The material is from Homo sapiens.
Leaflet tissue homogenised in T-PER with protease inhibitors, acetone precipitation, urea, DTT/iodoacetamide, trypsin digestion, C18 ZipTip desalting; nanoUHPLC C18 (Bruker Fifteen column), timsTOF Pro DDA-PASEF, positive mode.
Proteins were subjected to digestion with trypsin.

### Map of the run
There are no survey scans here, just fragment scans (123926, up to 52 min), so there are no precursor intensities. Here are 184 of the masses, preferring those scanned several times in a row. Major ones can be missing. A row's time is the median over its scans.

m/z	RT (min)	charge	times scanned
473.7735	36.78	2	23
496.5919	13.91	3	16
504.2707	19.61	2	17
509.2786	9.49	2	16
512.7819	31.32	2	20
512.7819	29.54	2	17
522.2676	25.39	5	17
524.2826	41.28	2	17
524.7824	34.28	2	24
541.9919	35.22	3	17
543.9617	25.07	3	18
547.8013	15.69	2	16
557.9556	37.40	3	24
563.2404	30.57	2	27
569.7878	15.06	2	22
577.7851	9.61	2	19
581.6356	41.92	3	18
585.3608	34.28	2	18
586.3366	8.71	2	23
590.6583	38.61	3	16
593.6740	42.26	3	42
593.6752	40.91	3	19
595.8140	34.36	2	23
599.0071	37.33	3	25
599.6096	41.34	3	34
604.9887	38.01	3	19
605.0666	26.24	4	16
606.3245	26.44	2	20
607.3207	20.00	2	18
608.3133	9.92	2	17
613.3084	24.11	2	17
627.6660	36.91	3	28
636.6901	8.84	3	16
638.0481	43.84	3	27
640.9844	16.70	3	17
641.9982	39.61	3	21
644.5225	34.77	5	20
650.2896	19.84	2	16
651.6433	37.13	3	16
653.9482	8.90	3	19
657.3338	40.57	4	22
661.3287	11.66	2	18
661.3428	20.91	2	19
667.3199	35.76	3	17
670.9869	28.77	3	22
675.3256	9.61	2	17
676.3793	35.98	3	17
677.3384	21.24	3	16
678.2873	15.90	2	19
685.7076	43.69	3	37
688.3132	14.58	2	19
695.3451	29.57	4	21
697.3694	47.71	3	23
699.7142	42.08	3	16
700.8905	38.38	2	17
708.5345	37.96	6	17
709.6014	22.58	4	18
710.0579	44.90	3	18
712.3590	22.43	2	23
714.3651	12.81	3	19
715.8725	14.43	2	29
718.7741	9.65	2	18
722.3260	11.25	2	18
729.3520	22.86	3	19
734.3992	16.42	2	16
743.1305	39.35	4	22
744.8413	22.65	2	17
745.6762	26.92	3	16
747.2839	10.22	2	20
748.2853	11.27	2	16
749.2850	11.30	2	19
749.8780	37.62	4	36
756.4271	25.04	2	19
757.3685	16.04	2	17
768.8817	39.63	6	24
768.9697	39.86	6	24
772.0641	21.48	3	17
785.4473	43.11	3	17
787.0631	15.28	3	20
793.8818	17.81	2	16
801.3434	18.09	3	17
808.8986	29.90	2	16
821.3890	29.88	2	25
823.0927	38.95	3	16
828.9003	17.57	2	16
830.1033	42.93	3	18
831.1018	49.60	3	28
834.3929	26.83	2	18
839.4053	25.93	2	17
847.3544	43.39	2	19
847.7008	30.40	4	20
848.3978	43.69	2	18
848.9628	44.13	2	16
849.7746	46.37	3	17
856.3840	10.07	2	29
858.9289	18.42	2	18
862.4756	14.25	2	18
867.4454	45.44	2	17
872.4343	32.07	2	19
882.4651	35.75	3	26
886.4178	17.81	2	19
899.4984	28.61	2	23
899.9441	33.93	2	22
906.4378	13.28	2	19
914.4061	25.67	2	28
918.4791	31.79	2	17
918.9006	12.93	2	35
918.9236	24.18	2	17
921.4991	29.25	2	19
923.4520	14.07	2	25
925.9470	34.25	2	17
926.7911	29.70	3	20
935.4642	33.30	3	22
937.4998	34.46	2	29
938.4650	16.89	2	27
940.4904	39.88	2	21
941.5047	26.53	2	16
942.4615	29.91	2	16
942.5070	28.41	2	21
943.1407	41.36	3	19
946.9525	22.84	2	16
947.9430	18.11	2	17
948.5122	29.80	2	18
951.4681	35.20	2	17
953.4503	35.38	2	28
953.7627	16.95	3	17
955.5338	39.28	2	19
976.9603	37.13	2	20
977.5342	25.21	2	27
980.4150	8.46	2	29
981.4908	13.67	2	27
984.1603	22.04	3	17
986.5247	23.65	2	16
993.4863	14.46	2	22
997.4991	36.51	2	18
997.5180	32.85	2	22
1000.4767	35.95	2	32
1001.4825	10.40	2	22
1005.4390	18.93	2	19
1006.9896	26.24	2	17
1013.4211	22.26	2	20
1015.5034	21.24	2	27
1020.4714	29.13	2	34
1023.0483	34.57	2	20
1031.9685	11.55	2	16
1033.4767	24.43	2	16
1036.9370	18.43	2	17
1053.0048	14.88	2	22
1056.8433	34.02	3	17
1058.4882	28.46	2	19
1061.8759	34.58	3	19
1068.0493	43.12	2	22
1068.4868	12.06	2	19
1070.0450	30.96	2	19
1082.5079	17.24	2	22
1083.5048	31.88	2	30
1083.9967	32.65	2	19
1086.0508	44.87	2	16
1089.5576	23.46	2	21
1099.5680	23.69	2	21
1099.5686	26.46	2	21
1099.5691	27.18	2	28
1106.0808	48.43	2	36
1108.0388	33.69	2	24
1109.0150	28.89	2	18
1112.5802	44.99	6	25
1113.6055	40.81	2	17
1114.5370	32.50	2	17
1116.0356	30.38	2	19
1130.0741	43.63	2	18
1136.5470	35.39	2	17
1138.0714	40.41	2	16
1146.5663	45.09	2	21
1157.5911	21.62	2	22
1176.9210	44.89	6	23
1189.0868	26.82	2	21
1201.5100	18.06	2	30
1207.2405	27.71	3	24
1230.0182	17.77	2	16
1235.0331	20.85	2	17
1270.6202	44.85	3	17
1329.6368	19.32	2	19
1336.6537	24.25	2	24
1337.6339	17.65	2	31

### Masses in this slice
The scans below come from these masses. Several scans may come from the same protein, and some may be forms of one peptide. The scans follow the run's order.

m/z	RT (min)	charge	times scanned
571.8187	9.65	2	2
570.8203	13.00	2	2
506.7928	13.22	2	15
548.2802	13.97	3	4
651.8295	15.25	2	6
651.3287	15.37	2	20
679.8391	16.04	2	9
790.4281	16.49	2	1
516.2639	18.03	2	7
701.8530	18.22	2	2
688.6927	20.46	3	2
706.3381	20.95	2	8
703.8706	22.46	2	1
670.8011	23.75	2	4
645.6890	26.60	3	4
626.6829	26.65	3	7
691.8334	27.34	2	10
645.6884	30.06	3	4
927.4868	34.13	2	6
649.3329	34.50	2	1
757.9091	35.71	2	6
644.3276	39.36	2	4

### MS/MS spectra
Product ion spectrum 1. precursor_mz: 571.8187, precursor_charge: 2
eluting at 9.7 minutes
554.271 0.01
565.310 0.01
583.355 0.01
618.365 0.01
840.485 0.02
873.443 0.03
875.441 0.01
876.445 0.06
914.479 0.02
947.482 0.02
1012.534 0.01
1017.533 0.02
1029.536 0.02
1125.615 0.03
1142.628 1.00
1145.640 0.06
Matched peaks: 873.443 -> y8; 1029.536 -> y9; 583.355 -> b5; 1012.534 -> y9-NH3; 1142.628 -> precursor
Match: LRAELQEGAR
Assignment confidence: highly likely, 85%
From: Apolipoprotein A-I (APOA1, P02647)

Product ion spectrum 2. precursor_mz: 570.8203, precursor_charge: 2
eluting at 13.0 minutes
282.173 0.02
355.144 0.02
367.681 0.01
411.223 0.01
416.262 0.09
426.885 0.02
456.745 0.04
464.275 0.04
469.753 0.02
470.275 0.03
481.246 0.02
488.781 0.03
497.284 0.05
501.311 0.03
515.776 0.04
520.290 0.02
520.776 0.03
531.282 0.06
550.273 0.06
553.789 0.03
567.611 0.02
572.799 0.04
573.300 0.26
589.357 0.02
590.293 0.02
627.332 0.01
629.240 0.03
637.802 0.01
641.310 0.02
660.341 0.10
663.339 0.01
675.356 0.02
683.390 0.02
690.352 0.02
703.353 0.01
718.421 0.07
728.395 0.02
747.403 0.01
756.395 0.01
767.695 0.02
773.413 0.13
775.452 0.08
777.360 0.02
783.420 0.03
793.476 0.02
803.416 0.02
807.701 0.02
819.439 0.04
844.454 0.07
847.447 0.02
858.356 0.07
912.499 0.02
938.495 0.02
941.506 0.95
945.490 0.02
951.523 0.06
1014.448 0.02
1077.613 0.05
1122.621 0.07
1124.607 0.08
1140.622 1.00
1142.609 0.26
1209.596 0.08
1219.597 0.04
Matched peaks: 416.262 -> y3; 531.282 -> y4; 660.341 -> y5; 773.413 -> y6; 844.454 -> y7; 941.506 -> y8; 756.395 -> y6-NH3; 411.223 -> b8-NH3^2; 488.781 -> b9-H2O^2
Match: AKPALEDLRQ
Assignment confidence: almost certain, 99%
From: Apolipoprotein A-I (APOA1, P02647)

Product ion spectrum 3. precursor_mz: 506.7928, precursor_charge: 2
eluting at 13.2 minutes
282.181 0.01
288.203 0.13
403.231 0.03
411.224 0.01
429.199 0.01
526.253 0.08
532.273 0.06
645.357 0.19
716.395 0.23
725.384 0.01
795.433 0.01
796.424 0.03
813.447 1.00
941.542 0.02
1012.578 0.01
Relative to scan 2, the neutral mass is about 128.05 Da lighter. Moved by the same mass: scan 2's y3 to 288.203 (y2 here), y4 to 403.231 (y3 here), y5 to 532.273 (y4 here), y6 to 645.357 (y5 here), y7 to 716.395 (y6 here).
Matched peaks: 288.203 -> y2; 403.231 -> y3; 532.273 -> y4; 645.357 -> y5; 716.395 -> y6; 813.447 -> y7; 941.542 -> y8; 725.384 -> b7; 795.433 -> y7-H2O; 796.424 -> y7-NH3; 411.224 -> b8-NH3^2; 1012.578 -> precursor; 282.181 -> PAL internal; 429.199 -> ALED internal; 526.253 -> PALED internal
Match: AKPALEDLR
Assignment confidence: almost certain, 99%
From: Apolipoprotein A-I (APOA1, P02647)

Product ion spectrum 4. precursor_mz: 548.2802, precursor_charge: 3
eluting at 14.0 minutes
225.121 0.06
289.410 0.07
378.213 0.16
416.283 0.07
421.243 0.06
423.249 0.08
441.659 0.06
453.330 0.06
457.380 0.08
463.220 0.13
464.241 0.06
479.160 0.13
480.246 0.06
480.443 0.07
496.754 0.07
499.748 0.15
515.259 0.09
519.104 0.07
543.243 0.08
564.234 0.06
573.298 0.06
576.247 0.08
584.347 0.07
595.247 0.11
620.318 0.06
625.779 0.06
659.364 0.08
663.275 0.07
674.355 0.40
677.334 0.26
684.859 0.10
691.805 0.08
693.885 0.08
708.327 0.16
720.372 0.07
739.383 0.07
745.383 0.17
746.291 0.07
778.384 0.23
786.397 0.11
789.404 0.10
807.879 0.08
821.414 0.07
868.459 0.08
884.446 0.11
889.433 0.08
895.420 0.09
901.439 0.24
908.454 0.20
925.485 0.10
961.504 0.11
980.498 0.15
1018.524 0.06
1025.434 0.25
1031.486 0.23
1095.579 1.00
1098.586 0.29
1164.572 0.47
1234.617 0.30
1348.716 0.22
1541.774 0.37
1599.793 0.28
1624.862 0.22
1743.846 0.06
Matched peaks: 1234.617 -> y10; 674.355 -> y11^2; 1541.774 -> y12; 573.298 -> y9-H2O^2
Match: TH(cam)LAPYSDELRQR
Assignment confidence: less likely, 20%
Alternatives: (cam)-THLAPYSDELRQR, less likely, 20%
Same sequence; the site is what is uncertain.
From: Apolipoprotein A-I (APOA1, P02647), if the peptide is right

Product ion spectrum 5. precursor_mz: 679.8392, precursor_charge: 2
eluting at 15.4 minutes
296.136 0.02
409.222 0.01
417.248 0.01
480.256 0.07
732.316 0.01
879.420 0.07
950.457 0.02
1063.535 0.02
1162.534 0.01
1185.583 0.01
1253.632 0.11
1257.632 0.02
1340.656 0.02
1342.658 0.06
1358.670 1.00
Matched peaks: 417.248 -> y3; 879.420 -> y7; 950.457 -> y8; 1063.535 -> y9; 1257.632 -> y10; 296.136 -> b2; 409.222 -> b3; 480.256 -> b4; 1358.670 -> precursor
Match: TH(cam)LAPYSDELR
Assignment confidence: more likely than not, 70%
Alternatives: (cam)-THLAPYSDELR, less likely, 20%
Same sequence; the site is what is uncertain.
From: Apolipoprotein A-I (APOA1, P02647)

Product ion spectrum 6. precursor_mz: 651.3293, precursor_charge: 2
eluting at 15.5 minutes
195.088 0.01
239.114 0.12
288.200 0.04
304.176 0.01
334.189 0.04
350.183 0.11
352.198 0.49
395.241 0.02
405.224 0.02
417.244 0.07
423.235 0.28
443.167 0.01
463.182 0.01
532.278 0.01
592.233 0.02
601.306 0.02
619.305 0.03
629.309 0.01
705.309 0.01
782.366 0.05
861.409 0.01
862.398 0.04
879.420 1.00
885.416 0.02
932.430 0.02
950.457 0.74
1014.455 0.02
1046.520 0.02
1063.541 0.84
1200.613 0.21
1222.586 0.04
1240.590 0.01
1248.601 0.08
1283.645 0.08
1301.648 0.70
Matched peaks: 288.200 -> y2; 417.244 -> y3; 532.278 -> y4; 619.305 -> y5; 782.366 -> y6; 879.420 -> y7; 950.457 -> y8; 1063.541 -> y9; 1200.613 -> y10; 239.114 -> b2; 352.198 -> b3; 423.235 -> b4; 885.416 -> b8; 1014.455 -> b9; 861.409 -> y7-H2O; 862.398 -> y7-NH3; 1046.520 -> y9-NH3; 334.189 -> b3-H2O; 405.224 -> b4-H2O; 395.241 -> a4; 1301.648 -> precursor; 463.182 -> PYSD internal; 705.309 -> PYSDEL internal
Match: THLAPYSDELR
Assignment confidence: almost certain, 99%
From: Apolipoprotein A-I (APOA1, P02647)

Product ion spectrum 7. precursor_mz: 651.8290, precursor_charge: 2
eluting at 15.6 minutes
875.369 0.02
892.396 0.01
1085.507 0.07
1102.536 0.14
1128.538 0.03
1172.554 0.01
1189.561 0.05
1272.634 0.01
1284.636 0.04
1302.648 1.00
Matched peaks: 892.396 -> y7; 1102.536 -> y9; 1189.561 -> y10; 1128.538 -> b10; 875.369 -> y7-NH3; 1085.507 -> y9-NH3; 1172.554 -> y10-NH3; 1302.648 -> precursor
Match: LSPLGEEMRDR
Assignment confidence: highly likely, 90%
From: Apolipoprotein A-I (APOA1, P02647)

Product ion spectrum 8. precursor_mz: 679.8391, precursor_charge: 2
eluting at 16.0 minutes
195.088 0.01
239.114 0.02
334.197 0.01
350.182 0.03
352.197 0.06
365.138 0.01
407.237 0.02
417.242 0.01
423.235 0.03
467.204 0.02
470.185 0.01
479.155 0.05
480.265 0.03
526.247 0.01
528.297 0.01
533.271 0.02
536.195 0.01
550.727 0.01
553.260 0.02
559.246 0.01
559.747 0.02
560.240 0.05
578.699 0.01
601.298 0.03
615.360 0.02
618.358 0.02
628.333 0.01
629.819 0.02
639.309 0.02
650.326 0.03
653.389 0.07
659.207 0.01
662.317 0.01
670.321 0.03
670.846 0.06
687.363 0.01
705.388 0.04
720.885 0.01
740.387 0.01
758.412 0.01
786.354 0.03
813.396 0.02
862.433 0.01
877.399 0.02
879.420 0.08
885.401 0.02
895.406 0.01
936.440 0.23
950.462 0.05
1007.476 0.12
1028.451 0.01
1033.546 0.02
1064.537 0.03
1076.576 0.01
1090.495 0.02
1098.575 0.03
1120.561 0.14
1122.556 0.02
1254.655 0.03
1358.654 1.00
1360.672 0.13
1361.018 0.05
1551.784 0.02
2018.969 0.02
Matched peaks: 417.242 -> y3; 936.440 -> y7; 1007.476 -> y8; 1120.561 -> y9; 239.114 -> b2; 352.197 -> b3; 423.235 -> b4
Match: THLAPYSD(cam)ELR
Assignment confidence: less likely, 20%
Alternatives: THLAPYSDE(cam)LR, less likely, 15%
Same sequence; the site is what is uncertain.
From: Apolipoprotein A-I (APOA1, P02647), if the peptide is right

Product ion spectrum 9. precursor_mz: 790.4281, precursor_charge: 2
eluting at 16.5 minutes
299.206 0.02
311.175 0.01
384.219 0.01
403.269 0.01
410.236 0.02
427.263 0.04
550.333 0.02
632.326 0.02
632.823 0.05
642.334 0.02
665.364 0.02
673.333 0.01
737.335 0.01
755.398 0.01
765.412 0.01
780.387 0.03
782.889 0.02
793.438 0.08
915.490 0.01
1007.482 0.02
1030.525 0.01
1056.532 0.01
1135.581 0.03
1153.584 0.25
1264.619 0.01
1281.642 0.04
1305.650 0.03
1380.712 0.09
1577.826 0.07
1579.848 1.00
Matched peaks: 403.269 -> y3; 550.333 -> y4; 665.364 -> y5; 780.387 -> y6; 1056.532 -> y8; 1153.584 -> y9; 1281.642 -> y10; 1380.712 -> y11; 299.206 -> b3; 427.263 -> b4; 915.490 -> b8; 1030.525 -> b9; 1305.650 -> b11; 1135.581 -> y9-H2O; 1264.619 -> y10-NH3; 632.326 -> y10-H2O^2; 410.236 -> b4-NH3; 1579.848 -> precursor
Match: AKVQPYLDDFQKK
Assignment confidence: almost certain, 99%
From: Apolipoprotein A-I (APOA1, P02647)

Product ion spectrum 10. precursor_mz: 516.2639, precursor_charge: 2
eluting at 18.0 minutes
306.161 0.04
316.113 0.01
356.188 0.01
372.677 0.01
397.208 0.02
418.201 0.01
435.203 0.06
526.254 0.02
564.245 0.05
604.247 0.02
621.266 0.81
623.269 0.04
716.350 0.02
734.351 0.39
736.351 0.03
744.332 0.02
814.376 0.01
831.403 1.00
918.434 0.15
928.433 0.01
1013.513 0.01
Against scan 7, this peptide measures about 271.13 Da lighter. Moved by the same mass: that scan's y7 to 621.266 (y5 here), y9 to 831.403 (y7 here), y10 to 918.434 (y8 here).
Matched peaks: 306.161 -> y2; 435.203 -> y3; 564.245 -> y4; 621.266 -> y5; 734.351 -> y6; 831.403 -> y7; 918.434 -> y8; 814.376 -> y7-NH3; 316.113 -> GEE internal; 397.208 -> PLGE internal; 526.254 -> PLGEE internal
Match: LSPLGEEMR
Assignment confidence: almost certain, 99%
From: Apolipoprotein A-I (APOA1, P02647)

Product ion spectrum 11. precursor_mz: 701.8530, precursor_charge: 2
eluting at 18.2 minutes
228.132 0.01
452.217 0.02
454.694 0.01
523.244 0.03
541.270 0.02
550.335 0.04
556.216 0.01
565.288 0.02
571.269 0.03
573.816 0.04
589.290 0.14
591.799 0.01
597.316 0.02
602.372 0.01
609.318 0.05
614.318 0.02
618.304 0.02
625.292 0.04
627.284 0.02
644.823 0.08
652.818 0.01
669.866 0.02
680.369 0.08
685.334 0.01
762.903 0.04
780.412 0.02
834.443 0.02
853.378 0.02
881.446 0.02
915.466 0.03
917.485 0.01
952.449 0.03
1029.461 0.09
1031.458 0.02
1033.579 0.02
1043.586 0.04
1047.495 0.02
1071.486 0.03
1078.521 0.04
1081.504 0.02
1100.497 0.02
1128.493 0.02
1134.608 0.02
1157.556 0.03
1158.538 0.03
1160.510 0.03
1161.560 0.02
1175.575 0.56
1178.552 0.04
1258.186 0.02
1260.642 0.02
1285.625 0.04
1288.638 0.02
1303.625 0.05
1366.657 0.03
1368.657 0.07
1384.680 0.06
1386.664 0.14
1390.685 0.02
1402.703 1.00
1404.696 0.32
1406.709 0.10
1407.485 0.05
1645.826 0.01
Relative to scan 9, this peptide measures about 177.15 Da lighter. The peaks in common include that scan's y4. Moved by the same mass: scan 9's b9 to 853.378 (b7 here), b11 to 1128.493 (b9 here).
Matched peaks: 550.335 -> y4; 915.466 -> y7; 1078.521 -> y8; 1175.575 -> y9; 1303.625 -> y10; 228.132 -> b2; 853.378 -> b7; 1128.493 -> b9; 1157.556 -> y9-H2O; 1158.538 -> y9-NH3; 1285.625 -> y10-H2O; 1100.497 -> a9; 1402.703 -> precursor
Match: VQPYLDDFQKK plus a sodium ion in place of a proton (+21.982 Da), site not determined
Assignment confidence: highly likely, 90%
From: Apolipoprotein A-I (APOA1, P02647)

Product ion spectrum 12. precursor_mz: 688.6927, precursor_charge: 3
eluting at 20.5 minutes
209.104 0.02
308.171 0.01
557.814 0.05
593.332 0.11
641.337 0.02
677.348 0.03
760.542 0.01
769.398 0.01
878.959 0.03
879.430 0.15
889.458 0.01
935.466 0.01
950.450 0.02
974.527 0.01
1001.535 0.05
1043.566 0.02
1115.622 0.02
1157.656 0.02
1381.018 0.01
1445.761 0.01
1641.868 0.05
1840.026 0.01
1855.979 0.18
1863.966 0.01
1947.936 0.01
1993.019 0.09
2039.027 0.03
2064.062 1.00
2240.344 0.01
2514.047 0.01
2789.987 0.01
Against scan 6, the neutral mass is about 762.41 Da heavier. Recurring here: that scan's y7 and y8. Shifted by that mass: that scan's b2 to 1001.535 (b9 here).
Matched peaks: 879.430 -> y7; 950.450 -> y8; 1641.868 -> y14; 878.959 -> y15^2; 1855.979 -> y16; 1993.019 -> y17; 209.104 -> b2; 308.171 -> b3; 1001.535 -> b9; 557.814 -> b10^2; 593.332 -> b11^2; 1445.761 -> b13; 2064.062 -> precursor
Match: AHVDALRTHLAPYSDELR
Assignment confidence: highly likely, 90%
From: Apolipoprotein A-I (APOA1, P02647)

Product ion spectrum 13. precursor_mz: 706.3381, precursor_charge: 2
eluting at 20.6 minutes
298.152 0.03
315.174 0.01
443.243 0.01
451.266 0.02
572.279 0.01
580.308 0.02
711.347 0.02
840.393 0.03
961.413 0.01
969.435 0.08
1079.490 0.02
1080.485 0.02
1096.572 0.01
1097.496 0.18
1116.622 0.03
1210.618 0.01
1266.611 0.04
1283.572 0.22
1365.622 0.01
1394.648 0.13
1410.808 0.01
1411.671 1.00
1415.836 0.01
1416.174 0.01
Matched peaks: 451.266 -> y3; 580.308 -> y4; 711.347 -> y5; 840.393 -> y6; 969.435 -> y7; 1097.496 -> y8; 1283.572 -> y9; 443.243 -> b3; 572.279 -> b4; 961.413 -> b7; 1079.490 -> y8-H2O; 298.152 -> b2-NH3; 1411.671 -> precursor
Match: KWQEEMELYR
Assignment confidence: almost certain, 99%
From: Apolipoprotein A-I (APOA1, P02647)

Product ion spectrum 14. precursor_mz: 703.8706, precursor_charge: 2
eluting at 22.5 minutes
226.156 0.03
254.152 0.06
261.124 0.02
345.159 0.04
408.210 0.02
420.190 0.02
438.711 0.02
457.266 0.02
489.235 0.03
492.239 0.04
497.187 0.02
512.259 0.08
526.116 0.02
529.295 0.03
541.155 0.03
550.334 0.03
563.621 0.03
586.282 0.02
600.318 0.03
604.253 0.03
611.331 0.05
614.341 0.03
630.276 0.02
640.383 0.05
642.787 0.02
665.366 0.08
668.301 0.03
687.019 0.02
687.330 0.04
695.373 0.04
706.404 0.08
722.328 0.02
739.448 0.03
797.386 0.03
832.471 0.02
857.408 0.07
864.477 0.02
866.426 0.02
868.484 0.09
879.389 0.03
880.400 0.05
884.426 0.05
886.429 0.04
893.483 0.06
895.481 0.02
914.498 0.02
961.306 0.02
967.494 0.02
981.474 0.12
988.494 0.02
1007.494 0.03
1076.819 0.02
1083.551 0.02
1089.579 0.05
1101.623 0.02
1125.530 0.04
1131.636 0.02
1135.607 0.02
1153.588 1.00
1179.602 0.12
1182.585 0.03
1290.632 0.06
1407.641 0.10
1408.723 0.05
Matched peaks: none
Match: no confident match

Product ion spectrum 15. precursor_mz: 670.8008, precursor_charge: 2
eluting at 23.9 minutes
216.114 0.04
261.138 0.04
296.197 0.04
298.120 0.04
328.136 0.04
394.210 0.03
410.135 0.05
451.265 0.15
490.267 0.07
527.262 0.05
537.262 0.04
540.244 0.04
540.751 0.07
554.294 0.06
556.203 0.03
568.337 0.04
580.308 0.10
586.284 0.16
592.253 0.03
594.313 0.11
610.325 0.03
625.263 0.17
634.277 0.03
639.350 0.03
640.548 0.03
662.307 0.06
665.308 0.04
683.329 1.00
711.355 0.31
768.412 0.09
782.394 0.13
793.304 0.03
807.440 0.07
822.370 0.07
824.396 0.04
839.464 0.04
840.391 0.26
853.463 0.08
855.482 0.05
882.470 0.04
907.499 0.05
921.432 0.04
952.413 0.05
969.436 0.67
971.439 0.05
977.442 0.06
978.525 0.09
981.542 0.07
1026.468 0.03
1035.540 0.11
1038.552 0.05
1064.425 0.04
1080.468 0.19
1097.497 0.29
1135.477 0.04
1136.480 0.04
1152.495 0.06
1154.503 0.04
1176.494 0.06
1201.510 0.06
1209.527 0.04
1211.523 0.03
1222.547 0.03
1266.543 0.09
Relative to scan 13, the neutral mass is about 71.07 Da lighter. Recurring here: scan 13's y3, y4, y5, y6, y7 and y8.
Matched peaks: 451.265 -> y3; 580.308 -> y4; 711.355 -> y5; 840.391 -> y6; 969.436 -> y7; 1097.497 -> y8; 822.370 -> y6-H2O; 952.413 -> y7-NH3; 1080.468 -> y8-NH3; 540.244 -> y8-H2O^2; 216.114 -> a1
Match: (cam)-WQEEMELYR
Assignment confidence: more likely than not, 75%
From: Apolipoprotein A-I (APOA1, P02647), if the peptide is right

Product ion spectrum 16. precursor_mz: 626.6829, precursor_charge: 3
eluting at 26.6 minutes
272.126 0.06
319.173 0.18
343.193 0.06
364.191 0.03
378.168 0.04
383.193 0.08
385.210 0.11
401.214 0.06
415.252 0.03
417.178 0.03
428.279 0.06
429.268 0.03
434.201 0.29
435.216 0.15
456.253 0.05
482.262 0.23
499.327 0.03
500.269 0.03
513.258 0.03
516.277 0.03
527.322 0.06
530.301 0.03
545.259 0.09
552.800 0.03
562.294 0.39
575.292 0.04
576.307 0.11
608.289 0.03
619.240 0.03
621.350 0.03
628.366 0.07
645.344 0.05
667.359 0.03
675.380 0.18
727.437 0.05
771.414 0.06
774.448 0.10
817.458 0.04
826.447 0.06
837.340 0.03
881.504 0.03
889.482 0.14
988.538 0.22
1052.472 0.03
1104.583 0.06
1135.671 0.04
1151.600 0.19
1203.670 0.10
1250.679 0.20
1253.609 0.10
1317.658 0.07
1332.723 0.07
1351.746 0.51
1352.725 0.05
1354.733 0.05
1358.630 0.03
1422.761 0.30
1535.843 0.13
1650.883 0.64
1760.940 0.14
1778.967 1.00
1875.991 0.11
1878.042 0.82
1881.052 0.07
Matched peaks: 319.173 -> y3; 434.201 -> y4; 562.294 -> y5; 675.380 -> y6; 774.448 -> y7; 889.482 -> y8; 988.538 -> y9; 1151.600 -> y10; 576.307 -> y10^2; 1250.679 -> y11; 1422.761 -> y13; 1535.843 -> y14; 1650.883 -> y15; 1778.967 -> y16; 343.193 -> b3; 527.322 -> b5; 628.366 -> b6; 727.437 -> b7; 1104.583 -> b10; 552.800 -> b10^2; 1203.670 -> b11; 417.178 -> y4-NH3; 667.359 -> y12-H2O^2; 1760.940 -> y16-H2O; 499.327 -> a5; 1878.042 -> precursor; 378.168 -> YVD internal
Match: VKDLATVYVDVLKDSGR
Assignment confidence: almost certain, 99%
From: Apolipoprotein A-I (APOA1, P02647)

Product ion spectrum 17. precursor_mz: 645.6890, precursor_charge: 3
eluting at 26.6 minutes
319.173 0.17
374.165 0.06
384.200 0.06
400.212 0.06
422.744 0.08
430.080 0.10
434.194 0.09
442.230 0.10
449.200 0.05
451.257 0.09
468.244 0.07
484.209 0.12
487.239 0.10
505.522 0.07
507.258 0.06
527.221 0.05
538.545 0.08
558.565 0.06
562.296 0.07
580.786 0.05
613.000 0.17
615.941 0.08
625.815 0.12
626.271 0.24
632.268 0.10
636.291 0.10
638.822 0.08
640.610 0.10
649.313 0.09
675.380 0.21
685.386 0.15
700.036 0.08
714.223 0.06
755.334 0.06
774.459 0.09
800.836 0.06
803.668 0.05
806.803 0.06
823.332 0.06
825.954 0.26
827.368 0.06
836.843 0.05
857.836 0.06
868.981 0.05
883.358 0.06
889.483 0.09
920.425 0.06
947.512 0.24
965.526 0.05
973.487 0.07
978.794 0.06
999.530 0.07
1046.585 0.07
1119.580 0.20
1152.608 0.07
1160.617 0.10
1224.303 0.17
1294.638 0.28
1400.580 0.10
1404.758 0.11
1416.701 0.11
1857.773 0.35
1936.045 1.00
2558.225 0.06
Relative to scan 16, the neutral mass is about 57.02 Da heavier. The peaks in common include scan 16's y3, y4, y5, y6, y7 and y8. Shifted by that mass: scan 16's b3 to 400.212, b6 to 685.386.
Matched peaks: 319.173 -> y3; 434.194 -> y4; 562.296 -> y5; 675.380 -> y6; 774.459 -> y7; 889.483 -> y8; 825.954 -> y15^2; 400.212 -> b3; 685.386 -> b6; 947.512 -> b8; 1046.585 -> b9; 1404.758 -> y13-H2O
Match: (cam)-VKDLATVYVDVLKDSGR
Assignment confidence: about even, 55%
Alternatives: VK(cam)DLATVYVDVLKDSGR, less likely, 20%
Same sequence; the site is what is uncertain.
From: Apolipoprotein A-I (APOA1, P02647), if the peptide is right

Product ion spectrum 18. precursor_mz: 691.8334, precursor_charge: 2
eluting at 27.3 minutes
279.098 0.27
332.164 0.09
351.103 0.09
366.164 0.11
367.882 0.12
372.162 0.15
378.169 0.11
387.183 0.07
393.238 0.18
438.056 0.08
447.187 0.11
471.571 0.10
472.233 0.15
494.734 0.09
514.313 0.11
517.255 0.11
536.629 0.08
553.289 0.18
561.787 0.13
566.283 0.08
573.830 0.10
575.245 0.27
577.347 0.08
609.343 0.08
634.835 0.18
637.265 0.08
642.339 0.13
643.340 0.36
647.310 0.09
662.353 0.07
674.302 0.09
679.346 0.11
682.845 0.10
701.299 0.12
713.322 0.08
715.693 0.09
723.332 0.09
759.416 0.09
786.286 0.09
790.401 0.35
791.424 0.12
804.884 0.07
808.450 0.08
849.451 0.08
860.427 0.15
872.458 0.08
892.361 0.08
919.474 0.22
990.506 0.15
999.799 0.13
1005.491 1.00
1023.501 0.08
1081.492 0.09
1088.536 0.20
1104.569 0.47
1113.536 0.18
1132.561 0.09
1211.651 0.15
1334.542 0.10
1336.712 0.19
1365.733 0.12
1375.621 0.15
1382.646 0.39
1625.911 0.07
Matched peaks: 643.340 -> y7; 790.401 -> y8; 1005.491 -> y10; 1104.569 -> y11; 279.098 -> b2; 378.169 -> b3; 494.734 -> y10-NH3^2; 447.187 -> b4-H2O; 575.245 -> b5-H2O
Match: DYVSQFEGS(-h2o)ALGK
Assignment confidence: less likely, 20%
Alternatives: DYVSQFE(-h2o)GSALGK, less likely, 15%
Same sequence; the site is what is uncertain.
From: Apolipoprotein A-I (APOA1, P02647), if the peptide is right

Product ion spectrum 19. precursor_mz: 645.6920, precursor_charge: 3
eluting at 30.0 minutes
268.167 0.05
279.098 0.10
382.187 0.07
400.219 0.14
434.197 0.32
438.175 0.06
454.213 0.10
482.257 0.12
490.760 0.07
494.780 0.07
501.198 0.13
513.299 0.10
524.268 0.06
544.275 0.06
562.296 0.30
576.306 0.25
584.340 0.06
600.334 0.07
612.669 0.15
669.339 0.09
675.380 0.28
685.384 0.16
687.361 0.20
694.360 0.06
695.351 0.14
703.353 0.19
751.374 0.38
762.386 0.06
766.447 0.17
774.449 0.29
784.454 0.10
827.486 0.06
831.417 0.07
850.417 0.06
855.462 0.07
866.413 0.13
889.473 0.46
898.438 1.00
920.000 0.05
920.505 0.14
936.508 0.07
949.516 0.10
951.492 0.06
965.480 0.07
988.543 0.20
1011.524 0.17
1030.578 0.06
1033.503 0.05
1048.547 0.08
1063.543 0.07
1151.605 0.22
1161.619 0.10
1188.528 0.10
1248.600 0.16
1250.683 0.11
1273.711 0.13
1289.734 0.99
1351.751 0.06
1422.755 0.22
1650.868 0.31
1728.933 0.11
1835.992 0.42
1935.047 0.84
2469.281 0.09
Compared with scan 16, the neutral mass is about 57.03 Da heavier. Recurring here: scan 16's y7, y8, y9, y10, y10^2, y11, y13 and y15. Shifted by that mass: scan 16's b3 to 400.219, b5 to 584.340, b6 to 685.384, b7 to 784.454, b10 to 1161.619.
Matched peaks: 434.197 -> y4; 562.296 -> y5; 675.380 -> y6; 774.449 -> y7; 889.473 -> y8; 988.543 -> y9; 494.780 -> y9^2; 1151.605 -> y10; 576.306 -> y10^2; 1250.683 -> y11; 1422.755 -> y13; 1650.868 -> y15; 400.219 -> b3; 513.299 -> b4; 584.340 -> b5; 685.384 -> b6; 784.454 -> b7; 1161.619 -> b10; 544.275 -> y5-H2O; 268.167 -> b2-NH3; 766.447 -> b7-H2O; 1935.047 -> precursor
Match: (cam)-VKDLATVYVDVLKDSGR
Assignment confidence: more likely than not, 75%
Alternatives: VK(cam)DLATVYVDVLKDSGR, less likely, 15%
Same sequence; the site is what is uncertain.
From: Apolipoprotein A-I (APOA1, P02647)

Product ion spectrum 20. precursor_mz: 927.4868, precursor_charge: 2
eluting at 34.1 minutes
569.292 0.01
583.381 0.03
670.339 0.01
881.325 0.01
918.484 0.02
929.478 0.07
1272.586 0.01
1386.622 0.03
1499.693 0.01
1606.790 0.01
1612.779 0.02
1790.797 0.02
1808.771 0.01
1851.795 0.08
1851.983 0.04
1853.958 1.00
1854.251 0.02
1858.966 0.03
Matched peaks: 569.292 -> y5; 670.339 -> y6; 1386.622 -> y12; 1499.693 -> y13; 1612.779 -> y14; 583.381 -> b5; 918.484 -> precursor-H2O^2; 1853.958 -> precursor
Match: LKLLDNWDSVTSTFSK
Assignment confidence: highly likely, 90%
From: Apolipoprotein A-I (APOA1, P02647)

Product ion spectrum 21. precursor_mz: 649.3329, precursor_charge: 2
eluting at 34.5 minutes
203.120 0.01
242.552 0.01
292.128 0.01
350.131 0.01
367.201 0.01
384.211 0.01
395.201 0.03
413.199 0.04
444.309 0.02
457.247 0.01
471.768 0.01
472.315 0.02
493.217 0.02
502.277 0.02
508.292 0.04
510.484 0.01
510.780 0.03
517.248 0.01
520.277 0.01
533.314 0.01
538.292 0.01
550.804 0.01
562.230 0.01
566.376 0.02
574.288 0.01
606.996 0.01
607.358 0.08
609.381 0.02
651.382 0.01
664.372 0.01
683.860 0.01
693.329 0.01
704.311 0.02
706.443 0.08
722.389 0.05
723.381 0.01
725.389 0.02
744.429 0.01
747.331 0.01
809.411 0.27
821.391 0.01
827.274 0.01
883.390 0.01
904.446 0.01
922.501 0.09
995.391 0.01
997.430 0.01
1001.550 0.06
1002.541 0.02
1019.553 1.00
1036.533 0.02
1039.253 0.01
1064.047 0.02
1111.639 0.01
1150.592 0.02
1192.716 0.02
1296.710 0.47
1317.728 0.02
Matched peaks: 395.201 -> y3; 508.292 -> y4; 607.358 -> y5; 722.389 -> y6; 809.411 -> y7; 922.501 -> y8; 1019.553 -> y9; 1150.592 -> y10; 1001.550 -> y9-H2O; 1002.541 -> y9-NH3
Match: FMPLSDVLYGR
Assignment confidence: almost certain, 99%
From: ADP-ribosyl cyclase/cyclic ADP-ribose hydrolase 2 (BST1, Q10588)

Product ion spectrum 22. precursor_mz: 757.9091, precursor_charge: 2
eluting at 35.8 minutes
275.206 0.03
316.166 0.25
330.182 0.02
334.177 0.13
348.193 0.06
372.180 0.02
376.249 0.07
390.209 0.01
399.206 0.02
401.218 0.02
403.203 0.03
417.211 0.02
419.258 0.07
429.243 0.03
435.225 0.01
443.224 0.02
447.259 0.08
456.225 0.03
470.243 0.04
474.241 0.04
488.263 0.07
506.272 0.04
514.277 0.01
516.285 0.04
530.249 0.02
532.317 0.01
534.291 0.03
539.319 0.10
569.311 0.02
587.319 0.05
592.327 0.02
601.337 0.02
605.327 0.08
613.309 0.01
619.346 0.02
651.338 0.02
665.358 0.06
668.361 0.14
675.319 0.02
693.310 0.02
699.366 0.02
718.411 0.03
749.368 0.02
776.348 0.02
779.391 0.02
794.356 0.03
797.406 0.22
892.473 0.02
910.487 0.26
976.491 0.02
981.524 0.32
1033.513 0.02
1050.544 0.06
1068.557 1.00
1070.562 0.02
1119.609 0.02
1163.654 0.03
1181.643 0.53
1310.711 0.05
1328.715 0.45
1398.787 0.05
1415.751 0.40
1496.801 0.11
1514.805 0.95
Matched peaks: 275.206 -> y2; 376.249 -> y3; 539.319 -> y4; 668.361 -> y5; 797.406 -> y6; 399.206 -> y6^2; 910.487 -> y7; 981.524 -> y8; 1068.557 -> y9; 1181.643 -> y10; 1328.715 -> y11; 1415.751 -> y12; 334.177 -> b3; 447.259 -> b4; 534.291 -> b5; 605.327 -> b6; 718.411 -> b7; 976.491 -> b9; 651.338 -> y5-NH3; 779.391 -> y6-H2O; 892.473 -> y7-H2O; 1050.544 -> y9-H2O; 1310.711 -> y11-H2O; 699.366 -> y12-H2O^2; 316.166 -> b3-H2O; 429.243 -> b4-H2O; 516.285 -> b5-H2O; 587.319 -> b6-H2O; 1514.805 -> precursor; 330.182 -> SFL-H2O internal; 348.193 -> SFL internal; 435.225 -> SFLS internal
Match: VSFLSALEEYTKK
Assignment confidence: almost certain, 99%
From: Apolipoprotein A-I (APOA1, P02647)

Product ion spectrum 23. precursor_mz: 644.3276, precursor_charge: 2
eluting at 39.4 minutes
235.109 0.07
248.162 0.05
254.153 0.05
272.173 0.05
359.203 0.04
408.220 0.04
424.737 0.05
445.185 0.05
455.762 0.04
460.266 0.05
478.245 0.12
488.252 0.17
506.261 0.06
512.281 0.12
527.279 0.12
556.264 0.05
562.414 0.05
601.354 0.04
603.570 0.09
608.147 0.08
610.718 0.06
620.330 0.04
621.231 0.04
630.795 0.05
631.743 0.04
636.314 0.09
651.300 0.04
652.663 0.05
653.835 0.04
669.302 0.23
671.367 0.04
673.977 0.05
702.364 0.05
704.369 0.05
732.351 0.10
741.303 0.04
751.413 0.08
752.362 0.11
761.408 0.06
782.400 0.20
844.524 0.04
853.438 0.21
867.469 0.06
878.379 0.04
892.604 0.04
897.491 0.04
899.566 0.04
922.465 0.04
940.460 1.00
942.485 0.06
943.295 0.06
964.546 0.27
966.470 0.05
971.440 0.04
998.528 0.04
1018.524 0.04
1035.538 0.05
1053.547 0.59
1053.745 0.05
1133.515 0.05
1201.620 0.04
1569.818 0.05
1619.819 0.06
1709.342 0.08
Matched peaks: 248.162 -> y2; 669.302 -> y5; 782.400 -> y6; 853.438 -> y7; 940.460 -> y8; 1053.547 -> y9; 527.279 -> y9^2; 235.109 -> b2; 506.261 -> b5; 651.300 -> y5-H2O; 922.465 -> y8-H2O; 1035.538 -> y9-H2O; 488.252 -> b5-H2O
Match: SFLSALEEYTK
Assignment confidence: almost certain, 99%
From: Apolipoprotein A-I (APOA1, P02647)

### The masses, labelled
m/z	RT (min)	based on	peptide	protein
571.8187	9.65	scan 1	LRAELQEGAR	APOA1
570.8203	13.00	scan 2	AKPALEDLRQ	APOA1
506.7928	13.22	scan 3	AKPALEDLR	APOA1
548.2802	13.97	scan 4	TH(cam)LAPYSDELRQR (only a guess)	APOA1, if the peptide is right
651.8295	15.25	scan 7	LSPLGEEMRDR	APOA1
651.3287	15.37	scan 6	THLAPYSDELR	APOA1
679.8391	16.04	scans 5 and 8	TH(cam)LAPYSDELR (site uncertain)	APOA1
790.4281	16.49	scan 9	AKVQPYLDDFQKK	APOA1
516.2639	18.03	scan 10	LSPLGEEMR	APOA1
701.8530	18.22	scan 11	VQPYLDDFQKK and a sodium ion in place of a proton (+21.982 Da), position not fixed by the fragments	APOA1
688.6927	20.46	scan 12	AHVDALRTHLAPYSDELR	APOA1
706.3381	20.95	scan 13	KWQEEMELYR	APOA1
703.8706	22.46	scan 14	no label	-
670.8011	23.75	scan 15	(cam)-WQEEMELYR (uncertain)	APOA1, if the peptide is right
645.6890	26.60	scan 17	(cam)-VKDLATVYVDVLKDSGR (uncertain)	APOA1, if the peptide is right
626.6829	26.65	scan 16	VKDLATVYVDVLKDSGR	APOA1
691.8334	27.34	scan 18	DYVSQFEGS(-h2o)ALGK (only a guess)	APOA1, if the peptide is right
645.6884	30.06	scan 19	(cam)-VKDLATVYVDVLKDSGR (site uncertain)	APOA1
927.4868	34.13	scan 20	LKLLDNWDSVTSTFSK	APOA1
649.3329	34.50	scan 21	FMPLSDVLYGR	BST1
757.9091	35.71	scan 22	VSFLSALEEYTKK	APOA1
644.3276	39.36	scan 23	SFLSALEEYTK	APOA1

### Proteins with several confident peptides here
- Scans 1, 2, 3, 5, 6, 7, 9, 10, 11, 12, 13, 16, 19, 20, 22 and 23: 14 peptides of Apolipoprotein A-I (APOA1, P02647). These scans cover residues 35-51, 68-83, 119-140, 146-155, 165-175, 178-195, 231-240 and 251-263 of its 267 residues. Scans 4, 8, 15, 17 and 18 may belong here too.